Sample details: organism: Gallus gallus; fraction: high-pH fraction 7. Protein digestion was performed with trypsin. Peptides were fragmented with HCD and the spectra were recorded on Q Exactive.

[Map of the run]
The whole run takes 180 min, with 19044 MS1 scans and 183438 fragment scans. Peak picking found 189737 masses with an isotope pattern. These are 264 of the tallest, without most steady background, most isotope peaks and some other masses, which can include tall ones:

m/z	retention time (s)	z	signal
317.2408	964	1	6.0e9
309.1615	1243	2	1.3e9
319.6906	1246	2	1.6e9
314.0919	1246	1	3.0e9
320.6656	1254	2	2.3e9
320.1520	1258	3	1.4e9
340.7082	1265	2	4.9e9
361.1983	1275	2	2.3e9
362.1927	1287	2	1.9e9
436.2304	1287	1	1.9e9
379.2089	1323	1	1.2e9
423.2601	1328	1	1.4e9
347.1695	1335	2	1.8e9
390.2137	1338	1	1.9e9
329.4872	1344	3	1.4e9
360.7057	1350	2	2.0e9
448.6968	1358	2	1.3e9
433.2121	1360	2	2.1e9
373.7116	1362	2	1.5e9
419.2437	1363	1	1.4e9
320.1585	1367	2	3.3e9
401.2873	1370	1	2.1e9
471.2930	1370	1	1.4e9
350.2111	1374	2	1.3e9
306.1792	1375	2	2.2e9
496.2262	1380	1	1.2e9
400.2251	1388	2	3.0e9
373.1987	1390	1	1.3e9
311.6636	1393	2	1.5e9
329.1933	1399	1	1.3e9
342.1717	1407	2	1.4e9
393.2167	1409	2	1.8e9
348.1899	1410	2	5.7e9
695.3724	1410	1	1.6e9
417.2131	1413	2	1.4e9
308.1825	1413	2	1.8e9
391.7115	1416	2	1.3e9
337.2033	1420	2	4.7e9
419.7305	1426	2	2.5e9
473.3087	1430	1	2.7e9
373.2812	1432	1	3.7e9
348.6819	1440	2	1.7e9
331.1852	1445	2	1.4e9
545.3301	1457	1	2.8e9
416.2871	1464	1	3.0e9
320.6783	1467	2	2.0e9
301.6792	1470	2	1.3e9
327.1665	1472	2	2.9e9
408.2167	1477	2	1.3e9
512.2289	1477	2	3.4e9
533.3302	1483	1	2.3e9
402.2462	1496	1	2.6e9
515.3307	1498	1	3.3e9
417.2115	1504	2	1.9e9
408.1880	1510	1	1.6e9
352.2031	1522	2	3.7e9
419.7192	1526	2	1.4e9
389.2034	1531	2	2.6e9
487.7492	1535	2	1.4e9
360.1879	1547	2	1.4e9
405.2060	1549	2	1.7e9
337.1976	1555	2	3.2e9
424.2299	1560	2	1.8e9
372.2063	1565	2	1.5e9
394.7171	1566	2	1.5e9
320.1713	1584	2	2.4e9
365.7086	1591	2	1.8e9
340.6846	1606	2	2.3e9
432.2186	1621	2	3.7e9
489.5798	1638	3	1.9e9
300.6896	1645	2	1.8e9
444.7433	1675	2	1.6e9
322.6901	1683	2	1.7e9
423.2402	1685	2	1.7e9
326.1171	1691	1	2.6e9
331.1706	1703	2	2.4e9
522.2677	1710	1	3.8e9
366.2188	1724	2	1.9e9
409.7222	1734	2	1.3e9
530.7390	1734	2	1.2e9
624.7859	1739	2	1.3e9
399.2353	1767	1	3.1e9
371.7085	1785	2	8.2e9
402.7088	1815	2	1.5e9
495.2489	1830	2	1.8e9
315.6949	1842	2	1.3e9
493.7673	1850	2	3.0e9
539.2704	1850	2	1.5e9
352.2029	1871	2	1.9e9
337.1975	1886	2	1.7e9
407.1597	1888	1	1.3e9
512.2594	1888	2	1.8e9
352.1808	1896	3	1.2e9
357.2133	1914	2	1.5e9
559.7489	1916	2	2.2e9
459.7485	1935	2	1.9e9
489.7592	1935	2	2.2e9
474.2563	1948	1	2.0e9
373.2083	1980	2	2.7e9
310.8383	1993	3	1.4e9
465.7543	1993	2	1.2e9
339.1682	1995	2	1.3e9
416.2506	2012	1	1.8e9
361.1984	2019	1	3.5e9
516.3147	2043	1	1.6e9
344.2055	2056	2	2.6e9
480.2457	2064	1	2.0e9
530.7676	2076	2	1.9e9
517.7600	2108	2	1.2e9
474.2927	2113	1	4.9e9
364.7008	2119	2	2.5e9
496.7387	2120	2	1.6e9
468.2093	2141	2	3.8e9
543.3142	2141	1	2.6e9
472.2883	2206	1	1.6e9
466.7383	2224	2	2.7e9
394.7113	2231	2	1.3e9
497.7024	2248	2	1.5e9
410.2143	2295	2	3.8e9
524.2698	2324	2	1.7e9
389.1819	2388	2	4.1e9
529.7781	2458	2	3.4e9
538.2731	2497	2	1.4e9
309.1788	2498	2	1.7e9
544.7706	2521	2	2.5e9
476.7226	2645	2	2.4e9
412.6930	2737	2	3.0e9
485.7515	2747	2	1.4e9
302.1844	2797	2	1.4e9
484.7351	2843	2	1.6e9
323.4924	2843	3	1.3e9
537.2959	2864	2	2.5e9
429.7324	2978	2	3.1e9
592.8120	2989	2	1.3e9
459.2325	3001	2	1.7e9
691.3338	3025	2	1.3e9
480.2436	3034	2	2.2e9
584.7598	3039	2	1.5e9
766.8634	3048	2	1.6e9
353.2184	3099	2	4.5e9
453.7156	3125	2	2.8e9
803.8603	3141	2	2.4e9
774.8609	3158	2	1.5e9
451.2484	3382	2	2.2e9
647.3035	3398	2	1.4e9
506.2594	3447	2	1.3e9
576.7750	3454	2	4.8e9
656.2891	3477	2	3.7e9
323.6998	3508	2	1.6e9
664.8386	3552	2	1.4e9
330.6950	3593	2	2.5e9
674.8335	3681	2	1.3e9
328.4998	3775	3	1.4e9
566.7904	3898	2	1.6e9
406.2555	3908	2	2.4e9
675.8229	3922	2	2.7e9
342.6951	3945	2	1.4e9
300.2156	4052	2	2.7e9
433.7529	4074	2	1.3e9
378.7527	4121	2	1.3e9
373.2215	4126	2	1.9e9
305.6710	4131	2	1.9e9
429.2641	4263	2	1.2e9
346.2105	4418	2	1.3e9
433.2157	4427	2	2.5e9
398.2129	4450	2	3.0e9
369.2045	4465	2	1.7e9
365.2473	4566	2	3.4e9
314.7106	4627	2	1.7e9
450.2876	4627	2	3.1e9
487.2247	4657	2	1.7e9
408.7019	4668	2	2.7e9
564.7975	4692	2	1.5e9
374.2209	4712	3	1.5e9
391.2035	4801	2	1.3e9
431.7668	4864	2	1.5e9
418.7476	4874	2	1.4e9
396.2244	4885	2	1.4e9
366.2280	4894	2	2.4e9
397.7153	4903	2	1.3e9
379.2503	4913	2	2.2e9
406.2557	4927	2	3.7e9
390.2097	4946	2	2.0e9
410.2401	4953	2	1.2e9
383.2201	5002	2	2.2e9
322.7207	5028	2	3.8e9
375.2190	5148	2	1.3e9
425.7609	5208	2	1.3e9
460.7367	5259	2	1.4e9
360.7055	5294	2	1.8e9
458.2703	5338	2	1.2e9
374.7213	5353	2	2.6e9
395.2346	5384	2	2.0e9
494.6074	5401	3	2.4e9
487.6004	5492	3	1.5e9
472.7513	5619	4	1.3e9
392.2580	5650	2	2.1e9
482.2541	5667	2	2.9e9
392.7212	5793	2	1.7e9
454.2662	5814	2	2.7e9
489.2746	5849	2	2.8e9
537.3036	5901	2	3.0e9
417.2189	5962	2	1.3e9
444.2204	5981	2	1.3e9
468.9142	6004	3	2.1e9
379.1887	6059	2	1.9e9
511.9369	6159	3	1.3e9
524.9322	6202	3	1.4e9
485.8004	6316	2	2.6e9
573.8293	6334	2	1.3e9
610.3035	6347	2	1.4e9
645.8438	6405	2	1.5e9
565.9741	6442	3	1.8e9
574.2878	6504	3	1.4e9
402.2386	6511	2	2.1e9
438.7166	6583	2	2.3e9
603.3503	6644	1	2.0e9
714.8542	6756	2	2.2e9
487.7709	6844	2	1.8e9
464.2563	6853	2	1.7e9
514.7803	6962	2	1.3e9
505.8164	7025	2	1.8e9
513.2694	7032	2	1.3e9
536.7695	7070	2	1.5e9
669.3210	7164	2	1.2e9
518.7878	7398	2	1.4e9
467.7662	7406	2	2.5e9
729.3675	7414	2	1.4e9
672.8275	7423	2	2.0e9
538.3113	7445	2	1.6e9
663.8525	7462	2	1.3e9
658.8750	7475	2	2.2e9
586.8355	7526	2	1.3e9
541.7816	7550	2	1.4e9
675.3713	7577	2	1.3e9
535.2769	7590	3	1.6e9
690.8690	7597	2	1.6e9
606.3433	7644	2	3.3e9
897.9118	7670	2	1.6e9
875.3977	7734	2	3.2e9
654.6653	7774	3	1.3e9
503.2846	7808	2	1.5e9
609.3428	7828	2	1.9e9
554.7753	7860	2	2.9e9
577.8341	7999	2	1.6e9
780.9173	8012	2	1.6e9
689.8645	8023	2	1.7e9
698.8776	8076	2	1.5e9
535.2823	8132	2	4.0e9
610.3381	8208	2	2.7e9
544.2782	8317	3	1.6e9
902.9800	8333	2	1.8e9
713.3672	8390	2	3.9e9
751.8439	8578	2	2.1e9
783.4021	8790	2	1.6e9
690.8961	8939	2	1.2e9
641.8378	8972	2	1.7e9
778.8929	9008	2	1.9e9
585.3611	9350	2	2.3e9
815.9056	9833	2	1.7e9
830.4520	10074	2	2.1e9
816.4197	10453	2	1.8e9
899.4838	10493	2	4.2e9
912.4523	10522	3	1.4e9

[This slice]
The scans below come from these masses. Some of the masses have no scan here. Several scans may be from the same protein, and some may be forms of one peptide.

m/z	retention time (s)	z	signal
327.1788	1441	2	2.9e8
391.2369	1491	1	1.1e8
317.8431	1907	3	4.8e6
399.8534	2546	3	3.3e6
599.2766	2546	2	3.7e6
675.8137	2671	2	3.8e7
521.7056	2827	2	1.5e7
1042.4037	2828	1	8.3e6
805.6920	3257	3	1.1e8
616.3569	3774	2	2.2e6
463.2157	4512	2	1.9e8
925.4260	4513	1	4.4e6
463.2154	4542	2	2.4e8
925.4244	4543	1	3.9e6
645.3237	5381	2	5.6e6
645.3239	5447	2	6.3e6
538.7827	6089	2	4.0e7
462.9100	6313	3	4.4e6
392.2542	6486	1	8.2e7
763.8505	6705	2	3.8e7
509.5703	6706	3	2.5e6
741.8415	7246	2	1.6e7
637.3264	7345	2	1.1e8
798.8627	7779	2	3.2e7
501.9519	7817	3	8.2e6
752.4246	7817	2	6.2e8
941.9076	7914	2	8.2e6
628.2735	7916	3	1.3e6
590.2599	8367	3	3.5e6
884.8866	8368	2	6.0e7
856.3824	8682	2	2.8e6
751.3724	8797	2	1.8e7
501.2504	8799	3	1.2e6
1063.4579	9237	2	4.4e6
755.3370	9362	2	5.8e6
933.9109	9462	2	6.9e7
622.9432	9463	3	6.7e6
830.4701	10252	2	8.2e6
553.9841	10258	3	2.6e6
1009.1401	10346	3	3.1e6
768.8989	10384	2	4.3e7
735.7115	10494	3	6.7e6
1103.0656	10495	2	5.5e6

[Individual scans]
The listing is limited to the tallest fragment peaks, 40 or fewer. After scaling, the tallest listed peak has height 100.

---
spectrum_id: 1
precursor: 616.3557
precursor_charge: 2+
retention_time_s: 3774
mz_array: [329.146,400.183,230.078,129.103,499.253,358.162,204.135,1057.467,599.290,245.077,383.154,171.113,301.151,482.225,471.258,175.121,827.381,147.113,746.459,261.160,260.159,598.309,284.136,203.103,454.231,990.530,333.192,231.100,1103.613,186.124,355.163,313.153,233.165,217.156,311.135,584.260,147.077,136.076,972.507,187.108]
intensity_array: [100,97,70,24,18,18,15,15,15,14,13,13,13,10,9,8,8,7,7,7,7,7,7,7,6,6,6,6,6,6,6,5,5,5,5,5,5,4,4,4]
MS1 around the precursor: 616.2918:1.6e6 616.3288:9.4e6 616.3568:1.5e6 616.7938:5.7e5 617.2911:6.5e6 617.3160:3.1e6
Ranking:
  KLEDGPKFLK[+57.0215]: unlikely
  KLEDGPK[+57.0215]FLK: unlikely
The site of the modification is ambiguous.
Source protein: Elongation factor 1-alpha 1 (EEF1A, Q90835) (or a close relative), if the peptide is right
Ions assigned (first sequence):
y1: 204.135
y6: 746.459
y8: 990.530
y9: 1103.613
y1-H2O: 186.124
y1-NH3: 187.108
y8-H2O: 972.507

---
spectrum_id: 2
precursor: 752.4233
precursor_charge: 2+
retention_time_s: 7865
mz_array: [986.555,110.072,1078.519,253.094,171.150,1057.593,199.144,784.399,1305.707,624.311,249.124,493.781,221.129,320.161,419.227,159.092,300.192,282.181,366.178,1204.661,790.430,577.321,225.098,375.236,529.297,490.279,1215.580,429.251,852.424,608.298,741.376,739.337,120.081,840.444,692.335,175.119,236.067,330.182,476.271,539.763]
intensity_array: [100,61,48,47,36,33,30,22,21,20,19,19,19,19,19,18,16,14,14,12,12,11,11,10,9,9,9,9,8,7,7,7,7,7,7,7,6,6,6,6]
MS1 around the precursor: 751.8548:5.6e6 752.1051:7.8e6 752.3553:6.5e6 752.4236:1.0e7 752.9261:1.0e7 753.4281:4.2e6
Ranking:
  VVTFAPVNVTTEVK: confident
Source protein: Elongation factor 1-alpha 1 (EEF1A, Q90835) (or a close relative)
Ions assigned:
y4: 476.271
y5: 577.321
y7: 790.430
y9: 986.555
y9^2: 493.781
y10: 1057.593
y10^2: 529.297
y11: 1204.661
y12: 1305.707
b2: 199.144
b3: 300.192
b3-H2O: 282.181
b4-H2O: 429.251
a2: 171.150
int. TF-CO: 221.129
int. TF: 249.124
int. TFA: 320.161
int. VTFA: 419.227
imm. F: 120.081

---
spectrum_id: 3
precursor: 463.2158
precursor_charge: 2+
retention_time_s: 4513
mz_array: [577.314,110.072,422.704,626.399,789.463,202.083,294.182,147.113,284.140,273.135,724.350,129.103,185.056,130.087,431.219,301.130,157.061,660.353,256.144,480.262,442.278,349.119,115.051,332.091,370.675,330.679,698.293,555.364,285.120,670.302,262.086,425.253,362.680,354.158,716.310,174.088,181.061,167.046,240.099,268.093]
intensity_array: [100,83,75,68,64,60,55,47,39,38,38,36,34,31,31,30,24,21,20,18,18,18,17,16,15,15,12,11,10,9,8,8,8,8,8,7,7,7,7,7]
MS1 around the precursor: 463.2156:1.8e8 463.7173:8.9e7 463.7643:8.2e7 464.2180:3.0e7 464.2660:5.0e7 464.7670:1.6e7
Ranking:
  SNM[+15.9949]PWFK: confident
Source protein: Elongation factor 1-alpha 1 (EEF1A, Q90835) (or a close relative)
Ions assigned:
y1: 147.113
y2: 294.182
y3: 480.262
y4: 577.314
y5: 724.350
y5^2: 362.680
b2: 202.083
b3: 349.119
y1-H2O: 129.103
y1-NH3: 130.087
y5-CH4SO: 660.353
y5-CH4SO^2: 330.679
b2-NH3: 185.056
b3-CH4SO: 285.120
b3-NH3: 332.091
a2: 174.088
precursor-CH4SO^2: 431.219

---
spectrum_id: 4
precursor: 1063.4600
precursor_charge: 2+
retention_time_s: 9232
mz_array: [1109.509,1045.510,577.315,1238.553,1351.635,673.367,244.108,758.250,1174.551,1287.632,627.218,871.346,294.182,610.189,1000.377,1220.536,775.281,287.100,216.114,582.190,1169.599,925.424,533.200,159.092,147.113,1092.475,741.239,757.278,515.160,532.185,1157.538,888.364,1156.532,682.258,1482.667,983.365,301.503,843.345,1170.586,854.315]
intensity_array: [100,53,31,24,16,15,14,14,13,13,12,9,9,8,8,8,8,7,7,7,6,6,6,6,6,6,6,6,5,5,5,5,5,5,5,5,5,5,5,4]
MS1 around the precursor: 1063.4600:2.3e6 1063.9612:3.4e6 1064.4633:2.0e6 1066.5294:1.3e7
Relative to scan 3, this peptide measures about 1200.49 Da heavier. Shared peaks include scan 3's y1, y2 and y4.
Ranking:
  GWNGDNMLEPSSNM[+15.9949]PWFK: confident
Source protein: Elongation factor 1-alpha 1 (EEF1A, Q90835)
Ions assigned:
y1: 147.113
y2: 294.182
y4: 577.315
y7: 925.424
y9: 1109.509
y10: 1238.553
y11: 1351.635
y12: 1482.667
b2: 244.108
b7: 775.281
b8: 888.364
y9-CH4SO: 1045.510
y9-NH3: 1092.475
y10-CH4SO: 1174.551
y10-H2O: 1220.536
y11-CH4SO: 1287.632
b6-NH3: 627.218
b7-H2O: 757.278
b7-NH3: 758.250
b8-NH3: 871.346
b9-NH3: 1000.377
a2: 216.114
int. NGD: 287.100
int. PSSNM[+15.9949]: 533.200
imm. W: 159.092

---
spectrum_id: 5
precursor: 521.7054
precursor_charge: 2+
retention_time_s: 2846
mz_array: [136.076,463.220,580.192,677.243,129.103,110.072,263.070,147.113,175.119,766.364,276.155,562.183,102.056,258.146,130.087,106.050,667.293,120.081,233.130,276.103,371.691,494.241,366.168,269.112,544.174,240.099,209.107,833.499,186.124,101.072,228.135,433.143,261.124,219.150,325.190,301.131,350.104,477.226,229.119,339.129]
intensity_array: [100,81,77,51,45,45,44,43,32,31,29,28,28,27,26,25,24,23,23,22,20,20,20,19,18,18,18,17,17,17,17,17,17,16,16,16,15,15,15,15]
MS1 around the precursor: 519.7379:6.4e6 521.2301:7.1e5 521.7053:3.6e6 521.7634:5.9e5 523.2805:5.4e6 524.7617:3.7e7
Ranking:
  M[+15.9949]DSTEPPYS: confident
Source protein: Elongation factor 1-alpha 1 (EEF1A, Q90835) (or a close relative)
Ions assigned:
y1: 106.050
y2: 269.112
y3: 366.168
y4: 463.220
b2: 263.070
b3: 350.104
b5: 580.192
b6: 677.243
b4-H2O: 433.143
b5-H2O: 562.183
int. PY-CO: 233.130
int. PY: 261.124
imm. E: 102.056
imm. Y: 136.076

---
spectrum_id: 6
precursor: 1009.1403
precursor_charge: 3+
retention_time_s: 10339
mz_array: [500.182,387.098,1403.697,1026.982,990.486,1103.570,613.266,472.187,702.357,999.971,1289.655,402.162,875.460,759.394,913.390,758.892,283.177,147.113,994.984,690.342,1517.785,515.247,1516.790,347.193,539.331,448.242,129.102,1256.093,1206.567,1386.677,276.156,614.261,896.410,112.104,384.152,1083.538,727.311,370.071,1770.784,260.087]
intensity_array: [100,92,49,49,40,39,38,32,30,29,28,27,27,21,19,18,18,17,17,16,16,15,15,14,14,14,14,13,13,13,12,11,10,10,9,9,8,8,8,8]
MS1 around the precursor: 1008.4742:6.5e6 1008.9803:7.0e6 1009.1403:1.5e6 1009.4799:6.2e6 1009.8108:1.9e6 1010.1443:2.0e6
Ranking:
  SGDAAIVDMIPGKPM[+15.9949]C[+57.0215]VESFSDYPPLGR: probable
Source protein: Elongation factor 1-alpha 1 (EEF1A, Q90835)
Ions assigned:
y5: 539.331
y15: 1770.784
y18^2: 1026.982
y21^2: 1206.567
y22^2: 1256.093
b3: 260.087
b5: 402.162
b6: 515.247
y18-CH4SO^2: 994.984
b5-H2O: 384.152

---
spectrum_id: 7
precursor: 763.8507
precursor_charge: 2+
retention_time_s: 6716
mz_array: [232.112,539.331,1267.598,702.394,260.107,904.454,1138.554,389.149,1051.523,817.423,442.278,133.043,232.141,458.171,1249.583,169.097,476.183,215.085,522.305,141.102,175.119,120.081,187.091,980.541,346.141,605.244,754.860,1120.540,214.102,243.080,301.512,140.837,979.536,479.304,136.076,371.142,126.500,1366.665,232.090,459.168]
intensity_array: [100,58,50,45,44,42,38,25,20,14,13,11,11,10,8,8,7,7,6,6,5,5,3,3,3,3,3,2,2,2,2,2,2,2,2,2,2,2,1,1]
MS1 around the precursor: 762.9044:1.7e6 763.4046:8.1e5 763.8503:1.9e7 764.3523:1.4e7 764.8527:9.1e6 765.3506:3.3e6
Ranking:
  C[+57.0215]VESFSDYPPLGR: confident
Source protein: Elongation factor 1-alpha 1 (EEF1A, Q90835) (or a close relative)
Ions assigned:
y1: 175.119
y2: 232.141
y4: 442.278
y5: 539.331
y6: 702.394
y7: 817.423
y8: 904.454
y9: 1051.523
y10: 1138.554
y11: 1267.598
y12: 1366.665
b2: 260.107
b3: 389.149
b4: 476.183
y5-NH3: 522.305
y10-H2O: 1120.540
y11-H2O: 1249.583
b3-H2O: 371.142
b4-H2O: 458.171
b5-H2O: 605.244
a1: 133.043
a2: 232.112
imm. F: 120.081
imm. Y: 136.076

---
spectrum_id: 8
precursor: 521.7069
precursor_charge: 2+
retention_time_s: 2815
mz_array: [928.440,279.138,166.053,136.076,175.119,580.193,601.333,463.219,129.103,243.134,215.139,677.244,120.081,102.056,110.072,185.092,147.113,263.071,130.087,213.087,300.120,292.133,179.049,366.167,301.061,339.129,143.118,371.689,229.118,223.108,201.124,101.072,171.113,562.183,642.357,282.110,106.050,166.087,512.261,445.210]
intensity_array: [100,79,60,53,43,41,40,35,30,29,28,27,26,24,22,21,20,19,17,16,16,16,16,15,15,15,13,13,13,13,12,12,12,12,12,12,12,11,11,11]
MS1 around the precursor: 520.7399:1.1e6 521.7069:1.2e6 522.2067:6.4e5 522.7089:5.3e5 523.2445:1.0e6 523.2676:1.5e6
The same precursor as scan 5. The peaks in common include that scan's b2, b5, b6, y1, y3 and y4.
Ranking:
  M[+15.9949]DSTEPPYS: confident
Source protein: Elongation factor 1-alpha 1 (EEF1A, Q90835) (or a close relative)
Ions assigned:
y1: 106.050
y3: 366.167
y4: 463.219
b2: 263.071
b5: 580.193
b6: 677.244
y4-H2O: 445.210
b5-H2O: 562.183
imm. E: 102.056
imm. Y: 136.076

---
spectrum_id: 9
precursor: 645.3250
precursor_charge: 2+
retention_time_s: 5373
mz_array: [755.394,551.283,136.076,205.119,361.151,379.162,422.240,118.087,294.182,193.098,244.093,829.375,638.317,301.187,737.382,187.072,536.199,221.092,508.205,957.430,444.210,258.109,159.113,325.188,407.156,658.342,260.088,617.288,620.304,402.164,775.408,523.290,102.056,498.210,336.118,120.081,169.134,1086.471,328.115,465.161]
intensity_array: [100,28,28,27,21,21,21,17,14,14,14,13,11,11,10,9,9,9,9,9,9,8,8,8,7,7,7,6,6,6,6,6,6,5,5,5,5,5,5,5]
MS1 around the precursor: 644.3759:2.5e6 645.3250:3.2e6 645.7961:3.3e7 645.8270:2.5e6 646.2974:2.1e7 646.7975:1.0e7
Ranking:
  SGDAAIVEM[+15.9949]VPGK: possible
  SGDAAIVDM[+15.9949]IPGK: unlikely
The fragments do not clearly separate these candidates.
Ions assigned (first sequence):
y3: 301.187
y7: 775.408
b3: 260.088
b5: 402.164
imm. E: 102.056

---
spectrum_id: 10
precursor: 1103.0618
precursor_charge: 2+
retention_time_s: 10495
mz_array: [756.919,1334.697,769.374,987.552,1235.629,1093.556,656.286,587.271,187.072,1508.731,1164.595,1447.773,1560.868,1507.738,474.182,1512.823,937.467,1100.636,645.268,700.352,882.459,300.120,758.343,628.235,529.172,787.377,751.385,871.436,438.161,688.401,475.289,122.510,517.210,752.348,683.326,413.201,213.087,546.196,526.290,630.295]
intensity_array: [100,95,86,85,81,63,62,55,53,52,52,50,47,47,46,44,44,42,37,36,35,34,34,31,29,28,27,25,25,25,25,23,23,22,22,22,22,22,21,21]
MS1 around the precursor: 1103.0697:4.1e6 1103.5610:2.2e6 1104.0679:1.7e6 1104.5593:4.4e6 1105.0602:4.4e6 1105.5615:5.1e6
Ranking:
  QADC[+57.0215]AVLIVAAGVGEFEAGISK: probable
Source protein: Elongation factor 1-alpha 1 (EEF1A, Q90835) (or a close relative)
Ions assigned:
y5: 475.289
y9: 937.467
y11: 1093.556
y12: 1164.595
y13: 1235.629
y14: 1334.697
y15: 1447.773
y16: 1560.868
b5: 546.196
b6: 645.268
b8: 871.436
b5-NH3: 529.172
b6-NH3: 628.235

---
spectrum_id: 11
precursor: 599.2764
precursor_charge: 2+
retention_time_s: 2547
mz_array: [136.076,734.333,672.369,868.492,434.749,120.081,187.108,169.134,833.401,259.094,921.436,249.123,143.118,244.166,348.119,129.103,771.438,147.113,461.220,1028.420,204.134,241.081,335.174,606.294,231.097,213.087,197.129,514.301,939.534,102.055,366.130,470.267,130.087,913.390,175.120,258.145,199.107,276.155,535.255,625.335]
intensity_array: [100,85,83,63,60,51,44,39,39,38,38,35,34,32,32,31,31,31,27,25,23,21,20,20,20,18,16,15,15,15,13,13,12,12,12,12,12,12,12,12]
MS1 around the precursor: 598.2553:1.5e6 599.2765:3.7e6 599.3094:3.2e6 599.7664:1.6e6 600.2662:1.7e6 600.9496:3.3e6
Ranking:
  FEK[+58.0055]EAAEMGK: likely
Source protein: Elongation factor 1-alpha 1 (EEF1A, Q90835) (or a close relative), if the peptide is right
Ions assigned:
y1: 147.113
y2: 204.134
y3: 335.174
y5: 535.255
y6: 606.294
y8: 921.436
y8^2: 461.220
b6: 734.333
y1-H2O: 129.103
y1-NH3: 130.087
y2-NH3: 187.108
a2: 249.123
imm. E: 102.055
imm. F: 120.081

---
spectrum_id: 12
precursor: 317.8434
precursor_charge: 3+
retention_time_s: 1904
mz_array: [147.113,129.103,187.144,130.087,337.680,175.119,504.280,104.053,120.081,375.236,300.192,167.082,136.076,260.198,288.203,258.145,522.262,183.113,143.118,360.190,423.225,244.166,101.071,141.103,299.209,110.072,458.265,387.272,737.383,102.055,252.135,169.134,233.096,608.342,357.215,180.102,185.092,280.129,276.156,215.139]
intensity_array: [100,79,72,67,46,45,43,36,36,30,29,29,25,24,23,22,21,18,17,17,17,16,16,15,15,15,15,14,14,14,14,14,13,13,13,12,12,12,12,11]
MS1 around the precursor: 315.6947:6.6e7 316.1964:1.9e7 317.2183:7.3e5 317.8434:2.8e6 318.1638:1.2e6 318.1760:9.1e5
Ranking:
  TIEK[+57.0215]FEK: probable
Source protein: Elongation factor 1-alpha 1 (EEF1A, Q90835) (or a close relative)
Ions assigned:
y1: 147.113
y2: 276.156
y3: 423.225
y4: 608.342
y5: 737.383
b2: 215.139
y1-H2O: 129.103
y1-NH3: 130.087
y2-H2O: 258.145
y5-H2O^2: 360.190
a2: 187.144
imm. E: 102.055
imm. F: 120.081

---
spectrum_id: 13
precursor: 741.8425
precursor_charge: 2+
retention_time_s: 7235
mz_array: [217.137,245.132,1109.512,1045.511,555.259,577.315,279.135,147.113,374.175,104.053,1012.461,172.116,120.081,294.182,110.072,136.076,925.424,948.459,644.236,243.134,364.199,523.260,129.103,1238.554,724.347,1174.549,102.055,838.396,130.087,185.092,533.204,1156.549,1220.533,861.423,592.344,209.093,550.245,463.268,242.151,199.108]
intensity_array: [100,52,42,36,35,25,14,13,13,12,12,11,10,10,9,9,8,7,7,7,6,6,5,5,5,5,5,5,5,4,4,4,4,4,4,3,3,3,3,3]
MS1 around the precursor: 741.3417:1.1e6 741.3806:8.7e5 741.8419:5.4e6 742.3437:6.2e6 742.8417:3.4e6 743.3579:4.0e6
Relative to scan 3, this peptide measures about 557.25 Da heavier. The peaks in common include that scan's y1, y2, y4 and y5.
Ranking:
  MLEPSSNM[+15.9949]PWFK: confident
Source protein: Elongation factor 1-alpha 1 (EEF1A, Q90835)
Ions assigned:
y1: 147.113
y2: 294.182
y4: 577.315
y5: 724.347
y6: 838.396
y7: 925.424
y8: 1012.461
y9: 1109.512
y9^2: 555.259
y10: 1238.554
b2: 245.132
b3: 374.175
y1-H2O: 129.103
y1-NH3: 130.087
y7-CH4SO: 861.423
y8-CH4SO: 948.459
y9-CH4SO: 1045.511
y9-CH4SO^2: 523.260
y10-CH4SO: 1174.549
y10-H2O: 1220.533
a2: 217.137
int. PS: 185.092
int. LE: 243.134
int. PSSNM[+15.9949]: 533.204
imm. E: 102.055
imm. M: 104.053
imm. F: 120.081

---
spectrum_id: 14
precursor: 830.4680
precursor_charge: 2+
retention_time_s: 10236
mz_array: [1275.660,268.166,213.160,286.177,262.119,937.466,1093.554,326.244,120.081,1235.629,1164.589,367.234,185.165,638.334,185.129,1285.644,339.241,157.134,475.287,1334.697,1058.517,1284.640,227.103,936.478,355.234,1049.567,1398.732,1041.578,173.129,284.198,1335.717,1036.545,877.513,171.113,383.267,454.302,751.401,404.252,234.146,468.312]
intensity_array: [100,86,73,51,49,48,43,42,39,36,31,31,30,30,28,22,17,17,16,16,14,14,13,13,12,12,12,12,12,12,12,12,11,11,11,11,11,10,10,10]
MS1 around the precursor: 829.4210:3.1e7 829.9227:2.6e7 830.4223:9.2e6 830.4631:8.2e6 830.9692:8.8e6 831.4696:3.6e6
Against scan 10, the neutral mass is about 545.19 Da lighter. Shared peaks include that scan's y5, y9, y11, y12, y13 and y14. Shifted by that mass: scan 10's b8 to 326.244 (b3 here).
Ranking:
  VLIVAAGVGEFEAGISK: confident
Source protein: Elongation factor 1-alpha 1 (EEF1A, Q90835) (or a close relative)
Ions assigned:
y2: 234.146
y4: 404.252
y5: 475.287
y7: 751.401
y9: 937.466
y11: 1093.554
y12: 1164.589
y13: 1235.629
y14: 1334.697
b2: 213.160
b3: 326.244
a2: 185.165
int. VA: 171.113
int. IVA: 284.198
int. IVAA: 355.234
imm. F: 120.081

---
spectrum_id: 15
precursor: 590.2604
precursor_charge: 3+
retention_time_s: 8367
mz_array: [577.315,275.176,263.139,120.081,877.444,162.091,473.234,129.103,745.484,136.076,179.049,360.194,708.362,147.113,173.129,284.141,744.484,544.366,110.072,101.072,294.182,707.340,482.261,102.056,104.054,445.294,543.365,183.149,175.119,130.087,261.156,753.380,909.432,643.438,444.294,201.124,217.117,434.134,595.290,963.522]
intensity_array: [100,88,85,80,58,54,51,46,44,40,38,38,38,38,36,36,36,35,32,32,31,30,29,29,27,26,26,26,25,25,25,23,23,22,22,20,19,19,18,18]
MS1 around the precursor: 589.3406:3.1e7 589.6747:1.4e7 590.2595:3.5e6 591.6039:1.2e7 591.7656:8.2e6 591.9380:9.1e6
Relative to scan 13, this peptide measures about 286.09 Da heavier. Shared peaks include that scan's y1, y2 and y4.
Ranking:
  GDNM[+15.9949]LEPSSNMPWFK: probable
Source protein: Elongation factor 1-alpha 1 (EEF1A, Q90835)
Ions assigned:
y1: 147.113
y2: 294.182
y4: 577.315
y5: 708.362
y7: 909.432
b4: 434.134
y1-H2O: 129.103
y1-NH3: 130.087
imm. E: 102.056
imm. M: 104.054
imm. F: 120.081

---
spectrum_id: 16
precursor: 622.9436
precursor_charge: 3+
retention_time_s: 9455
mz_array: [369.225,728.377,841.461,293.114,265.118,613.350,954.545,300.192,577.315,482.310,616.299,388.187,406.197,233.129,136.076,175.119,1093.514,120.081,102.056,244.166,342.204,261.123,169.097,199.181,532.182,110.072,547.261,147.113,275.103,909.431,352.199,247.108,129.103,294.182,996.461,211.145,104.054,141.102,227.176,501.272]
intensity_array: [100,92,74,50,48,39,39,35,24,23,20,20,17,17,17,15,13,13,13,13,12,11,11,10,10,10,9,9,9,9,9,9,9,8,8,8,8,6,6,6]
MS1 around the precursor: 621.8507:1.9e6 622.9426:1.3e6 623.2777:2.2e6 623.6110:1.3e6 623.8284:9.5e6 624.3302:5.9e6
Against scan 15, the neutral mass is about 98.05 Da heavier. The peaks in common include that scan's y1, y2, y4 and y7. Shifted by that mass: that scan's b4 to 532.182 (b5 here).
Ranking:
  NGDNMLEPSSNMPWFK: probable
Source protein: Elongation factor 1-alpha 1 (EEF1A, Q90835)
Ions assigned:
y1: 147.113
y2: 294.182
y4: 577.315
y7: 909.431
y8: 996.461
y9: 1093.514
y9^2: 547.261
b5: 532.182
y1-H2O: 129.103
imm. E: 102.056
imm. M: 104.054
imm. F: 120.081

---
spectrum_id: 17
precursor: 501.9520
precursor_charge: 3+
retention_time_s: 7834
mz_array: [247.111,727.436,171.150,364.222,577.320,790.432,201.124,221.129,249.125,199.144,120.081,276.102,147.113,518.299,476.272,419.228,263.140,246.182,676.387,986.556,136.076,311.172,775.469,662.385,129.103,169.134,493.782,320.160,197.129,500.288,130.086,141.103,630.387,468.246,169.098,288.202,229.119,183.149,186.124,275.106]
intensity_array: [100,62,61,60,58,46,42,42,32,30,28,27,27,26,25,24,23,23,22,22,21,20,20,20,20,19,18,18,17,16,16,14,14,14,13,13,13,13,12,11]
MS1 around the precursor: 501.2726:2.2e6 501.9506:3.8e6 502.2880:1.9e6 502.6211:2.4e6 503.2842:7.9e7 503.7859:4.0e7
Same neutral mass as scan 2, at another charge. The peaks in common include scan 2's b2, y4, y5, y7, y9 and y9^2.
Ranking:
  VVTFAPVNVTTEVK: confident
Source protein: Elongation factor 1-alpha 1 (EEF1A, Q90835) (or a close relative)
Ions assigned:
y1: 147.113
y2: 246.182
y4: 476.272
y5: 577.320
y6: 676.387
y7: 790.432
y9: 986.556
y9^2: 493.782
b2: 199.144
b5: 518.299
y1-H2O: 129.103
y1-NH3: 130.086
b5-H2O: 500.288
a2: 171.150
int. PVN: 311.172
int. TFA: 320.160
int. VTFA: 419.228
imm. F: 120.081

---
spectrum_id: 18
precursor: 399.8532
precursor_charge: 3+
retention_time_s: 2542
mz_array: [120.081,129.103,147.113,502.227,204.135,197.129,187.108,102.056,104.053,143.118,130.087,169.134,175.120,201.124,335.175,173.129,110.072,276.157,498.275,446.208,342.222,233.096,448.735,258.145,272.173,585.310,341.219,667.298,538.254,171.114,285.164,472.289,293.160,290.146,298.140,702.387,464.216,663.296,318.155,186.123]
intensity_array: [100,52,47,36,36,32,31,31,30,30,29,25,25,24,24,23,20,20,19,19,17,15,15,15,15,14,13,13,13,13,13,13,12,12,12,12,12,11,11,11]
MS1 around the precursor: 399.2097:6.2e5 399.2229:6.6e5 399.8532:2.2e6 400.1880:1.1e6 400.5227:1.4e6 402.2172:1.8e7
Ranking:
  FEK[+58.0055]EAAEMGK: likely
Source protein: Elongation factor 1-alpha 1 (EEF1A, Q90835) (or a close relative), if the peptide is right
Ions assigned:
y1: 147.113
y2: 204.135
y3: 335.175
y4: 464.216
b5: 663.296
y1-H2O: 129.103
y1-NH3: 130.087
y2-H2O: 186.123
y2-NH3: 187.108
y4-H2O: 446.208
imm. E: 102.056
imm. M: 104.053
imm. F: 120.081

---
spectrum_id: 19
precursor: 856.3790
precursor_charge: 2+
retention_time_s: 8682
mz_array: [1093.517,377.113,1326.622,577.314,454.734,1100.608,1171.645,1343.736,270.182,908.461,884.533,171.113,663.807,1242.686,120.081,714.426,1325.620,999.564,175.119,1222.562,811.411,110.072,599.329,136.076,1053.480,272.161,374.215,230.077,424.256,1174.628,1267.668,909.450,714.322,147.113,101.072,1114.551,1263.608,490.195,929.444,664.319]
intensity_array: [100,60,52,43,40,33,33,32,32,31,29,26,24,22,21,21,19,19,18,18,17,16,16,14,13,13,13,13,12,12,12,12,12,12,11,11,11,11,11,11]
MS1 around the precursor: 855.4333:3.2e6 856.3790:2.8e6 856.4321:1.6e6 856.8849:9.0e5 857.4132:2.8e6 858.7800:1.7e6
Compared with scan 15, this peptide measures about 57.02 Da lighter. The peaks in common include that scan's y1 and y4. Shifted by that mass: scan 15's b4 to 377.113 (b3 here).
Ranking:
  DNM[+15.9949]LEPSSNMPWFK: probable
Source protein: Elongation factor 1-alpha 1 (EEF1A, Q90835)
Ions assigned:
y1: 147.113
y4: 577.314
y9: 1093.517
y10: 1222.562
b2: 230.077
b3: 377.113
b4: 490.195
imm. F: 120.081

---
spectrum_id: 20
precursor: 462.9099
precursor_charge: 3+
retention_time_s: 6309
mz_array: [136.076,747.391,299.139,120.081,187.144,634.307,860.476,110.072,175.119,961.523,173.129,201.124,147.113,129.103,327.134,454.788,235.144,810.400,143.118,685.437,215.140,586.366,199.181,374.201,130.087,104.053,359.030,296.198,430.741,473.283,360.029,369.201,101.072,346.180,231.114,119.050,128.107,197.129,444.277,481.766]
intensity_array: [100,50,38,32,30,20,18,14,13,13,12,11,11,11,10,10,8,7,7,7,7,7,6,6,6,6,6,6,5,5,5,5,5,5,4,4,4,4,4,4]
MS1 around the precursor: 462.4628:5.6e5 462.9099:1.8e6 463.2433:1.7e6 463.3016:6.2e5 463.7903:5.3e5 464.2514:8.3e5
Ranking:
  YYVTIID[-18.0106]APGHR: probable
Source protein: Elongation factor 1-alpha 1 (EEF1A, Q90835) (or a close relative)
Ions assigned:
y1: 175.119
y3: 369.201
y6: 634.307
y7: 747.391
y7^2: 374.201
y8: 860.476
y8^2: 430.741
y9: 961.523
b2: 327.134
a2: 299.139
int. VT-CO: 173.129
int. TI-CO: 187.144
int. TI-H2O: 197.129
int. VT: 201.124
int. TI: 215.140
imm. H: 110.072
imm. Y: 136.076

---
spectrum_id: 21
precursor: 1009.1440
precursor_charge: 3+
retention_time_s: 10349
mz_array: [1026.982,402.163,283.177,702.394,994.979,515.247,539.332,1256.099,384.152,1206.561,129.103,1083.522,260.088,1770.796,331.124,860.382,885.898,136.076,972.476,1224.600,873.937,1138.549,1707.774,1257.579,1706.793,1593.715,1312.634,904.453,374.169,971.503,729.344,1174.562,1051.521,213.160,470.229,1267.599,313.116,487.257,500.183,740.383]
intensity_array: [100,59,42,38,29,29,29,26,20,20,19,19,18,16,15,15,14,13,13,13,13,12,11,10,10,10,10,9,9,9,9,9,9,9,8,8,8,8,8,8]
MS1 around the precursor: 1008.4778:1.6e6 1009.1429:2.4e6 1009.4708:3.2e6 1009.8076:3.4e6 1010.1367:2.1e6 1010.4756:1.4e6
The same precursor as scan 6 and at about the same time. Shared peaks include scan 6's b3, b5, b6, y5, y15, y18^2, y21^2 and y22^2.
Ranking:
  SGDAAIVDMIPGKPM[+15.9949]C[+57.0215]VESFSDYPPLGR: confident
Source protein: Elongation factor 1-alpha 1 (EEF1A, Q90835)
Ions assigned:
y5: 539.332
y6: 702.394
y8: 904.453
y9: 1051.521
y10: 1138.549
y11: 1267.599
y15: 1770.796
y15^2: 885.898
y18^2: 1026.982
y19^2: 1083.522
y21^2: 1206.561
y22^2: 1256.099
y23^2: 1312.634
b3: 260.088
b4: 331.124
b5: 402.163
b6: 515.247
b8: 729.344
b9: 860.382
y15-CH4SO: 1706.793
y18-CH4SO^2: 994.979
y21-CH4SO^2: 1174.562
b4-H2O: 313.116
b5-H2O: 384.152
a5: 374.169
int. IV: 213.160
int. PGK: 283.177
imm. Y: 136.076

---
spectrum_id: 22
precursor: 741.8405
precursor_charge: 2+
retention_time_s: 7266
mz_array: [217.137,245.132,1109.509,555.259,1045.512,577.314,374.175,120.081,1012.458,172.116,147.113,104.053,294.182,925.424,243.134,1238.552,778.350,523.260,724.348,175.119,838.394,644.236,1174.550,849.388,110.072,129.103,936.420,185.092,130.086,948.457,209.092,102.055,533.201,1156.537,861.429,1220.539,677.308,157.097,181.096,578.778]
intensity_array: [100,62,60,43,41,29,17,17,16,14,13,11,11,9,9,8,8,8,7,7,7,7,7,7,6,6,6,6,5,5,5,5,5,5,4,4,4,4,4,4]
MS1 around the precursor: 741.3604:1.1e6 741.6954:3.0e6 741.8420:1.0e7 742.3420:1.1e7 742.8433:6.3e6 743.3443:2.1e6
The same precursor as scan 13. The peaks in common include that scan's y4, y5, y6, y7, y8, y9, y9^2 and y10.
Ranking:
  MLEPSSNM[+15.9949]PWFK: confident
Source protein: Elongation factor 1-alpha 1 (EEF1A, Q90835)
Ions assigned:
y1: 147.113
y2: 294.182
y4: 577.314
y5: 724.348
y6: 838.394
y7: 925.424
y8: 1012.458
y9: 1109.509
y9^2: 555.259
y10: 1238.552
b2: 245.132
b3: 374.175
y1-H2O: 129.103
y1-NH3: 130.086
y7-CH4SO: 861.429
y8-CH4SO: 948.457
y9-CH4SO: 1045.512
y9-CH4SO^2: 523.260
y10-CH4SO: 1174.550
y10-H2O: 1220.539
a2: 217.137
int. PS-CO: 157.097
int. PS: 185.092
int. LE: 243.134
int. PSSNM[+15.9949]: 533.201
imm. E: 102.055
imm. M: 104.053
imm. F: 120.081

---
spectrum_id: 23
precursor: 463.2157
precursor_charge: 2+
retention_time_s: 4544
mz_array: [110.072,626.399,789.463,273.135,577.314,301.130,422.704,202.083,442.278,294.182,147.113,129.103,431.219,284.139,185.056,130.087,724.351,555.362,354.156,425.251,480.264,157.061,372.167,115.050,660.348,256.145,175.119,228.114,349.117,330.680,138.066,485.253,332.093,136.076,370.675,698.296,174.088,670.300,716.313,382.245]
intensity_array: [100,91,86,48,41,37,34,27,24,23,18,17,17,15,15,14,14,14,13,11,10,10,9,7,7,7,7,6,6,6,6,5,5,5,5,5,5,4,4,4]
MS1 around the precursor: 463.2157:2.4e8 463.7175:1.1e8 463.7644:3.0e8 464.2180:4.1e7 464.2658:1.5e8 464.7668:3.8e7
The same precursor as scan 3. Shared peaks include that scan's b2, b3, y1, y2, y3, y4 and y5.
Ranking:
  SNM[+15.9949]PWFK: confident
Source protein: Elongation factor 1-alpha 1 (EEF1A, Q90835) (or a close relative)
Ions assigned:
y1: 147.113
y2: 294.182
y3: 480.264
y4: 577.314
y5: 724.351
b2: 202.083
b3: 349.117
y1-H2O: 129.103
y1-NH3: 130.087
y5-CH4SO: 660.348
b2-NH3: 185.056
b3-NH3: 332.093
a2: 174.088
precursor-CH4SO^2: 431.219

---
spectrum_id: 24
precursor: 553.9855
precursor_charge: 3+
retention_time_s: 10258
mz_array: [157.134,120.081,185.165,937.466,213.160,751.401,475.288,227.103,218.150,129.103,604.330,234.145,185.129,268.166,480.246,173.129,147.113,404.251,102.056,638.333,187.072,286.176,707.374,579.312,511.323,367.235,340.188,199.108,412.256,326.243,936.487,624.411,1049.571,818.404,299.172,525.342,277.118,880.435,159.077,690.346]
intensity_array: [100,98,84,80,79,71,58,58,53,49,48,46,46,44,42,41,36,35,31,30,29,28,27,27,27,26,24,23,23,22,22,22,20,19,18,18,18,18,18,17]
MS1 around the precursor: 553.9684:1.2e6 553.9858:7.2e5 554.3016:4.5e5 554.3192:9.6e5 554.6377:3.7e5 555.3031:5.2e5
The same neutral mass as scan 14, at another charge and at about the same time. The peaks in common include that scan's b2, b3, y2, y4, y5, y7 and y9.
Ranking:
  VLIVAAGVGEFEAGISK: probable
Source protein: Elongation factor 1-alpha 1 (EEF1A, Q90835) (or a close relative)
Ions assigned:
y1: 147.113
y2: 234.145
y4: 404.251
y5: 475.288
y6: 604.330
y7: 751.401
y8: 880.435
y9: 937.466
b2: 213.160
b3: 326.243
b7: 624.411
y1-H2O: 129.103
a2: 185.165
int. GE-CO: 159.077
int. GE: 187.072
int. EF: 277.118
int. VAAG: 299.172
imm. E: 102.056
imm. F: 120.081

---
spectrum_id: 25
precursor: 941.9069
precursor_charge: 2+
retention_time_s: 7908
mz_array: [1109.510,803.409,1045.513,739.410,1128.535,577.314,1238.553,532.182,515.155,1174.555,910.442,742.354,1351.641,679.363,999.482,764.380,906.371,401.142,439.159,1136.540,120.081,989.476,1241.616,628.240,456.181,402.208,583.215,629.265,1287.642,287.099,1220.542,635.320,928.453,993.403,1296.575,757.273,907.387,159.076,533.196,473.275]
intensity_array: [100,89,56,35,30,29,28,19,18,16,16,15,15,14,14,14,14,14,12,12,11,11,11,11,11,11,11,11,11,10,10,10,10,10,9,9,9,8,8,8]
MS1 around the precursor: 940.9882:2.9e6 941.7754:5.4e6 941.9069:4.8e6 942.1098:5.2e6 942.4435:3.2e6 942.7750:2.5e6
Against scan 16, this peptide measures about 15.99 Da heavier. Shared peaks include scan 16's b5 and y4. Moved by the same mass: scan 16's y9 to 1109.510.
Ranking:
  NGDNMLEPSSNM[+15.9949]PWFK: probable
Source protein: Elongation factor 1-alpha 1 (EEF1A, Q90835)
Ions assigned:
y4: 577.314
y9: 1109.510
y10: 1238.553
y11: 1351.641
b3: 287.099
b4: 401.142
b5: 532.182
y9-CH4SO: 1045.513
y10-CH4SO: 1174.555
y10-H2O: 1220.542
y11-CH4SO: 1287.642
b5-NH3: 515.155
b6-NH3: 628.240
imm. F: 120.081

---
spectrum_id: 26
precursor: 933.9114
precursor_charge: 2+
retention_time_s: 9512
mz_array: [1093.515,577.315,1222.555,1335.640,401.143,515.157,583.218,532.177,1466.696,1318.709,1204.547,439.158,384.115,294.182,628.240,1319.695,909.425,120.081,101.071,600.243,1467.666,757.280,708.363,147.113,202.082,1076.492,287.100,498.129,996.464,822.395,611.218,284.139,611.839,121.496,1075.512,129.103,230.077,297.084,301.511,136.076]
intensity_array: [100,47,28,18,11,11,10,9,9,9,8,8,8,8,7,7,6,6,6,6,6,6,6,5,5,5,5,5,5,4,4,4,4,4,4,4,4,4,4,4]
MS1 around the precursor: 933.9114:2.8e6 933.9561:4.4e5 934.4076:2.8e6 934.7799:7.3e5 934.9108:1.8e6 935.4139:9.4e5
The same neutral mass as scan 16, at another charge. The peaks in common include that scan's b5, y1, y2, y4, y7, y8 and y9.
Ranking:
  NGDNMLEPSSNMPWFK: confident
Source protein: Elongation factor 1-alpha 1 (EEF1A, Q90835)
Ions assigned:
y1: 147.113
y2: 294.182
y4: 577.315
y5: 708.363
y6: 822.395
y7: 909.425
y8: 996.464
y9: 1093.515
y10: 1222.555
y11: 1335.640
y12: 1466.696
b3: 287.100
b4: 401.143
b5: 532.177
y1-H2O: 129.103
y9-H2O: 1075.512
y9-NH3: 1076.492
y10-H2O: 1204.547
b4-NH3: 384.115
b5-NH3: 515.157
b6-NH3: 628.240
b7-NH3: 757.280
int. SN: 202.082
int. DN: 230.077
int. PW: 284.139
imm. F: 120.081

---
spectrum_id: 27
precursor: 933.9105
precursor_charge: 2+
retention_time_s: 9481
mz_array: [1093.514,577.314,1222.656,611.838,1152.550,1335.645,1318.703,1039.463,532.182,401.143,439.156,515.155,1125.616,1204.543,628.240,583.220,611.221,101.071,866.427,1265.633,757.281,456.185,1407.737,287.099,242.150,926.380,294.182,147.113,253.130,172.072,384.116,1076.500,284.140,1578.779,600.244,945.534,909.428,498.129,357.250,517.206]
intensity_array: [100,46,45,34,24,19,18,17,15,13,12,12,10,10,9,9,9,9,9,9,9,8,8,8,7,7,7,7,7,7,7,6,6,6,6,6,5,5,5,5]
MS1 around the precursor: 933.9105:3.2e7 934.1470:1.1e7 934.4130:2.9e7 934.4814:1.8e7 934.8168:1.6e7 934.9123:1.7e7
The same precursor as scan 26. Recurring here: that scan's b4, b5, y1, y2, y4, y7, y9 and y11.
Ranking:
  NGDNMLEPSSNMPWFK: confident
Source protein: Elongation factor 1-alpha 1 (EEF1A, Q90835)
Ions assigned:
y1: 147.113
y2: 294.182
y4: 577.314
y7: 909.428
y9: 1093.514
y11: 1335.645
b2: 172.072
b3: 287.099
b4: 401.143
b5: 532.182
y10-H2O: 1204.543
b4-NH3: 384.116
b5-NH3: 515.155
b6-NH3: 628.240
b7-NH3: 757.281
int. PW: 284.140
int. PSSNM: 517.206

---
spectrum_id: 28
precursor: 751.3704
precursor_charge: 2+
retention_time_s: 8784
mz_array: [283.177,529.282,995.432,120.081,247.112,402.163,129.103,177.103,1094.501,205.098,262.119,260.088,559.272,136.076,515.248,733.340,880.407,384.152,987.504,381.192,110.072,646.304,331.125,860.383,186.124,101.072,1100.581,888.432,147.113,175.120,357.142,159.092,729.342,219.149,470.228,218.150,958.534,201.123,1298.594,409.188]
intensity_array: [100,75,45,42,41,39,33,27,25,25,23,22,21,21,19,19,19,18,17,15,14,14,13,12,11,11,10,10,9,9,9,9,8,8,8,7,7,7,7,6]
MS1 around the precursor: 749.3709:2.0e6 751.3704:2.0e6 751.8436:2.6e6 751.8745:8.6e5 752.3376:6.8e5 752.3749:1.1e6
Compared with scan 6, the neutral mass is about 1523.67 Da lighter. Shared peaks include that scan's b3, b5 and b6. Moved by the same mass: scan 6's y15 to 247.112 (y2 here).
Ranking:
  SGDAAIVDMIPGKPM: confident
Source protein: Elongation factor 1-alpha 1 (EEF1A, Q90835)
Ions assigned:
y2: 247.112
y5: 529.282
y8: 888.432
y9: 987.504
y10: 1100.581
b3: 260.088
b4: 331.125
b5: 402.163
b6: 515.248
b8: 729.342
b9: 860.383
b5-H2O: 384.152
int. PGK: 283.177

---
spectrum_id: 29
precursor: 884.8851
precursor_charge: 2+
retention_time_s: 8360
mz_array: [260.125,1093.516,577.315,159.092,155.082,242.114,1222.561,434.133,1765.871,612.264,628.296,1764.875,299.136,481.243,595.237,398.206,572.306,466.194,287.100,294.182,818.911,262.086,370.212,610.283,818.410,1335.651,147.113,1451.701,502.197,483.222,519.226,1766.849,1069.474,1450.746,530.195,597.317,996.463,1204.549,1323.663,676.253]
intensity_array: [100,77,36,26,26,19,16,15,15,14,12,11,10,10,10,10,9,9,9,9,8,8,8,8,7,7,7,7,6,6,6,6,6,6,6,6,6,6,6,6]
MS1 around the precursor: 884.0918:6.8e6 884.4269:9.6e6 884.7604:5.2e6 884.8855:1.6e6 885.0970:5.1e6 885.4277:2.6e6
The same neutral mass as scan 15, at another charge and at about the same time. Shared peaks include scan 15's b4, y1, y2 and y4.
Ranking:
  GDNM[+15.9949]LEPSSNMPWFK: confident
Source protein: Elongation factor 1-alpha 1 (EEF1A, Q90835)
Ions assigned:
y1: 147.113
y2: 294.182
y4: 577.315
y8: 996.463
y9: 1093.516
y10: 1222.561
y11: 1335.651
b3: 287.100
b4: 434.133
y10-H2O: 1204.549
b5-CH4SO: 483.222
b5-NH3: 530.195
b6-CH4SO: 612.264
imm. W: 159.092

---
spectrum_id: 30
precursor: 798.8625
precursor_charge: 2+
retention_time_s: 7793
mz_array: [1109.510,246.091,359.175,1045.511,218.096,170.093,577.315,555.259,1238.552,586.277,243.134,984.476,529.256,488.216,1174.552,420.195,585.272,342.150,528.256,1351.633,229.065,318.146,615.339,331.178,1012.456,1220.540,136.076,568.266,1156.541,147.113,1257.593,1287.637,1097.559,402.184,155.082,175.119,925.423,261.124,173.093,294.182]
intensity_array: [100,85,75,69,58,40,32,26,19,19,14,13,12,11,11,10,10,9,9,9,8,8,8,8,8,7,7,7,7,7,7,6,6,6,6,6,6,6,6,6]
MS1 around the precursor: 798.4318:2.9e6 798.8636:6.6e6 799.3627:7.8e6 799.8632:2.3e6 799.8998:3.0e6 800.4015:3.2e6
Relative to scan 13, this peptide measures about 114.04 Da heavier. The peaks in common include that scan's y1, y2, y4, y7, y8, y9, y9^2 and y10. Shifted by that mass: that scan's b2 to 359.175 (b3 here), b3 to 488.216 (b4 here).
Ranking:
  NMLEPSSNM[+15.9949]PWFK: confident
Source protein: Elongation factor 1-alpha 1 (EEF1A, Q90835)
Ions assigned:
y1: 147.113
y2: 294.182
y4: 577.315
y7: 925.423
y8: 1012.456
y9: 1109.510
y9^2: 555.259
y10: 1238.552
y11: 1351.633
b2: 246.091
b3: 359.175
b4: 488.216
b5: 585.272
y9-CH4SO: 1045.511
y10-CH4SO: 1174.552
y10-H2O: 1220.540
y11-CH4SO: 1287.637
b2-NH3: 229.065
b3-NH3: 342.150
a2: 218.096
a3: 331.178
int. LE: 243.134

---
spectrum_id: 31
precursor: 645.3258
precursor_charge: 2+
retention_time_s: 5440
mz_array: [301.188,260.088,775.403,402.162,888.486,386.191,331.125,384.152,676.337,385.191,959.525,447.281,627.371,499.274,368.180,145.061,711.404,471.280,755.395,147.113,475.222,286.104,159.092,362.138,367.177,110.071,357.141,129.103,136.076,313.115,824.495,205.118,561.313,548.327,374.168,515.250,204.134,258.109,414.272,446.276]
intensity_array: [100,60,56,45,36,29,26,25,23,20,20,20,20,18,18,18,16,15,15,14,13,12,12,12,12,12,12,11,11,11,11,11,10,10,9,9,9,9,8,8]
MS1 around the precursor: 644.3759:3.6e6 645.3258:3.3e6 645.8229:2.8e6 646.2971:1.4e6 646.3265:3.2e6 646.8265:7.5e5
Relative to scan 6, this peptide measures about 1735.76 Da lighter. Recurring here: scan 6's b3, b5 and b6.
Ranking:
  SGDAAIVDM[+15.9949]IPGK: probable
  SGDAAIVEM[+15.9949]VPGK: unlikely
The fragments do not clearly separate these candidates.
Source protein: Elongation factor 1-alpha 1 (EEF1A, Q90835)
Ions assigned (first sequence):
y1: 147.113
y2: 204.134
y3: 301.188
y4: 414.272
y5: 561.313
y6: 676.337
y7: 775.403
y8: 888.486
y9: 959.525
b2: 145.061
b3: 260.088
b4: 331.125
b5: 402.162
b6: 515.250
y1-H2O: 129.103
y7-CH4SO: 711.404
y8-CH4SO: 824.495
b4-H2O: 313.115
b5-H2O: 384.152
a5: 374.168
int. DAA: 258.109
int. VDM[+15.9949]: 362.138
int. IVDM[+15.9949]: 475.222

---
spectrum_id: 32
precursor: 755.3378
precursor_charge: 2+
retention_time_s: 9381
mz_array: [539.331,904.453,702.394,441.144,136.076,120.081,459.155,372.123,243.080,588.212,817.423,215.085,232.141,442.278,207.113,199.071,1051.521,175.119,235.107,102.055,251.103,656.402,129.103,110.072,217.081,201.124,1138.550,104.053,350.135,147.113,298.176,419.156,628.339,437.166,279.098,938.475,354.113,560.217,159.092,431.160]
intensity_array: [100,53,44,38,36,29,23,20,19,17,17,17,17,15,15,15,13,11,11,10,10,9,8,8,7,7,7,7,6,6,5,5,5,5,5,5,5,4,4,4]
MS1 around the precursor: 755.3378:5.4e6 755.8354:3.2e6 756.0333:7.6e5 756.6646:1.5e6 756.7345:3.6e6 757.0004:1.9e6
Against scan 7, this peptide measures about 17.03 Da lighter. The peaks in common include that scan's y2, y4, y5, y6, y7, y8, y9 and y10. Moved by the same mass: that scan's b2 to 243.080, b3 to 372.123, b4 to 459.155.
Ranking:
  C[+39.9949]VESFSDYPPLGR: likely
Source protein: Elongation factor 1-alpha 1 (EEF1A, Q90835) (or a close relative), if the peptide is right
Ions assigned:
y1: 175.119
y2: 232.141
y4: 442.278
y5: 539.331
y6: 702.394
y7: 817.423
y8: 904.453
y9: 1051.521
y10: 1138.550
b2: 243.080
b3: 372.123
b4: 459.155
b3-H2O: 354.113
b4-H2O: 441.144
b5-H2O: 588.212
a2: 215.085
a4: 431.160
int. ES-H2O: 199.071
int. SF-CO: 207.113
int. ES: 217.081
int. SF: 235.107
int. DY-CO: 251.103
int. DY: 279.098
int. FSD: 350.135
int. SFSD: 437.166
imm. E: 102.055
imm. F: 120.081
imm. Y: 136.076

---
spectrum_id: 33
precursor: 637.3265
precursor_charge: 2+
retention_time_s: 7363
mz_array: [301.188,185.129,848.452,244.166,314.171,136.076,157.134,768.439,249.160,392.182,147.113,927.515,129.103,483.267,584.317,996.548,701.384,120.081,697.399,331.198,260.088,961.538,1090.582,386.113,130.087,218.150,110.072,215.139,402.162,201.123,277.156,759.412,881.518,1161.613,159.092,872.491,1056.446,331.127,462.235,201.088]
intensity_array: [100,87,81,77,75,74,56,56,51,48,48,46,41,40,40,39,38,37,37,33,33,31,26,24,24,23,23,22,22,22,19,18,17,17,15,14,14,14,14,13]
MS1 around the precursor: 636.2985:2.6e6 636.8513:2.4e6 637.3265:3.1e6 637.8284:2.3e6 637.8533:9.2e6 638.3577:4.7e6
Ranking:
  SGDAAIVEMVPGK: probable
Ions assigned:
y1: 147.113
y3: 301.188
y7: 759.412
y8: 872.491
b3: 260.088
b4: 331.127
b5: 402.162
y1-H2O: 129.103
y1-NH3: 130.087
y10-H2O: 996.548

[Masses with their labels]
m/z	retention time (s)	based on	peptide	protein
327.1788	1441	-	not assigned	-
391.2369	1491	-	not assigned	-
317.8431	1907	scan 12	TIEK[+57.0215]FEK	EEF1A (or a close relative)
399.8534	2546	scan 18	FEK[+58.0055]EAAEMGK (uncertain)	EEF1A (or a close relative), if the peptide is right
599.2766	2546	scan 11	FEK[+58.0055]EAAEMGK (uncertain)	EEF1A (or a close relative), if the peptide is right
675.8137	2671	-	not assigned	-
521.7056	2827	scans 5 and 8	M[+15.9949]DSTEPPYS	EEF1A (or a close relative)
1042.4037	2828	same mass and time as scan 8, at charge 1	M[+15.9949]DSTEPPYS	EEF1A (or a close relative)
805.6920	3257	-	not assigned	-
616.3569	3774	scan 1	KLEDGPKFLK[+57.0215] (only a guess)	EEF1A (or a close relative), if the peptide is right
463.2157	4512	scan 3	SNM[+15.9949]PWFK	EEF1A (or a close relative)
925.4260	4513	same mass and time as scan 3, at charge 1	SNM[+15.9949]PWFK	EEF1A (or a close relative)
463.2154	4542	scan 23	SNM[+15.9949]PWFK	EEF1A (or a close relative)
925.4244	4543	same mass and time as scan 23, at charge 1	SNM[+15.9949]PWFK	EEF1A (or a close relative)
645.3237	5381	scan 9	SGDAAIVEM[+15.9949]VPGK (uncertain)	-
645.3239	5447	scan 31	SGDAAIVDM[+15.9949]IPGK	EEF1A
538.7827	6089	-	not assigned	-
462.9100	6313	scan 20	YYVTIID[-18.0106]APGHR	EEF1A (or a close relative)
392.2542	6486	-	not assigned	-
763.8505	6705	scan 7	C[+57.0215]VESFSDYPPLGR	EEF1A (or a close relative)
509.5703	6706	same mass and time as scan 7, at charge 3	C[+57.0215]VESFSDYPPLGR	EEF1A (or a close relative)
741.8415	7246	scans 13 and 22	MLEPSSNM[+15.9949]PWFK	EEF1A
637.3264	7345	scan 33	SGDAAIVEMVPGK	-
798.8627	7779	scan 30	NMLEPSSNM[+15.9949]PWFK	EEF1A
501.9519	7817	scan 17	VVTFAPVNVTTEVK	EEF1A (or a close relative)
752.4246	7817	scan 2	VVTFAPVNVTTEVK	EEF1A (or a close relative)
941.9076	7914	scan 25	NGDNMLEPSSNM[+15.9949]PWFK	EEF1A
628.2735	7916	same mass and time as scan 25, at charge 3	NGDNMLEPSSNM[+15.9949]PWFK	EEF1A
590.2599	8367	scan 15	GDNM[+15.9949]LEPSSNMPWFK	EEF1A
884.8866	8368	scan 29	GDNM[+15.9949]LEPSSNMPWFK	EEF1A
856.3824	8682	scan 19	DNM[+15.9949]LEPSSNMPWFK	EEF1A
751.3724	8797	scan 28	SGDAAIVDMIPGKPM	EEF1A
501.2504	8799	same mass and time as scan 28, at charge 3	SGDAAIVDMIPGKPM	EEF1A
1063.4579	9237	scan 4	GWNGDNMLEPSSNM[+15.9949]PWFK	EEF1A
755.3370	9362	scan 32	C[+39.9949]VESFSDYPPLGR (uncertain)	EEF1A (or a close relative), if the peptide is right
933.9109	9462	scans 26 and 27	NGDNMLEPSSNMPWFK	EEF1A
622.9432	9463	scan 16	NGDNMLEPSSNMPWFK	EEF1A
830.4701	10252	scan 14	VLIVAAGVGEFEAGISK	EEF1A (or a close relative)
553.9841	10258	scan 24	VLIVAAGVGEFEAGISK	EEF1A (or a close relative)
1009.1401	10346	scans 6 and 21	SGDAAIVDMIPGKPM[+15.9949]C[+57.0215]VESFSDYPPLGR	EEF1A
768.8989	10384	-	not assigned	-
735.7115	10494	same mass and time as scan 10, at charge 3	QADC[+57.0215]AVLIVAAGVGEFEAGISK	EEF1A (or a close relative)
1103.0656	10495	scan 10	QADC[+57.0215]AVLIVAAGVGEFEAGISK	EEF1A (or a close relative)

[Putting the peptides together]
- Scans 2, 3, 4, 5, 6, 7, 8, 10, 12, 13, 14, 15, 16, 17, 19, 20, 21, 22, 23, 24, 25, 26, 27, 28, 29, 30 and 31: 17 peptides of Elongation factor 1-alpha 1 (EEF1A, Q90835). These scans cover residues 38-44, 85-96, 108-129, 155-163, 195-212, 277-290 and 396-423 of its 462 residues. 8 of the peptides could also come from a close relative. Scans 1, 11, 18 and 32 may belong here too.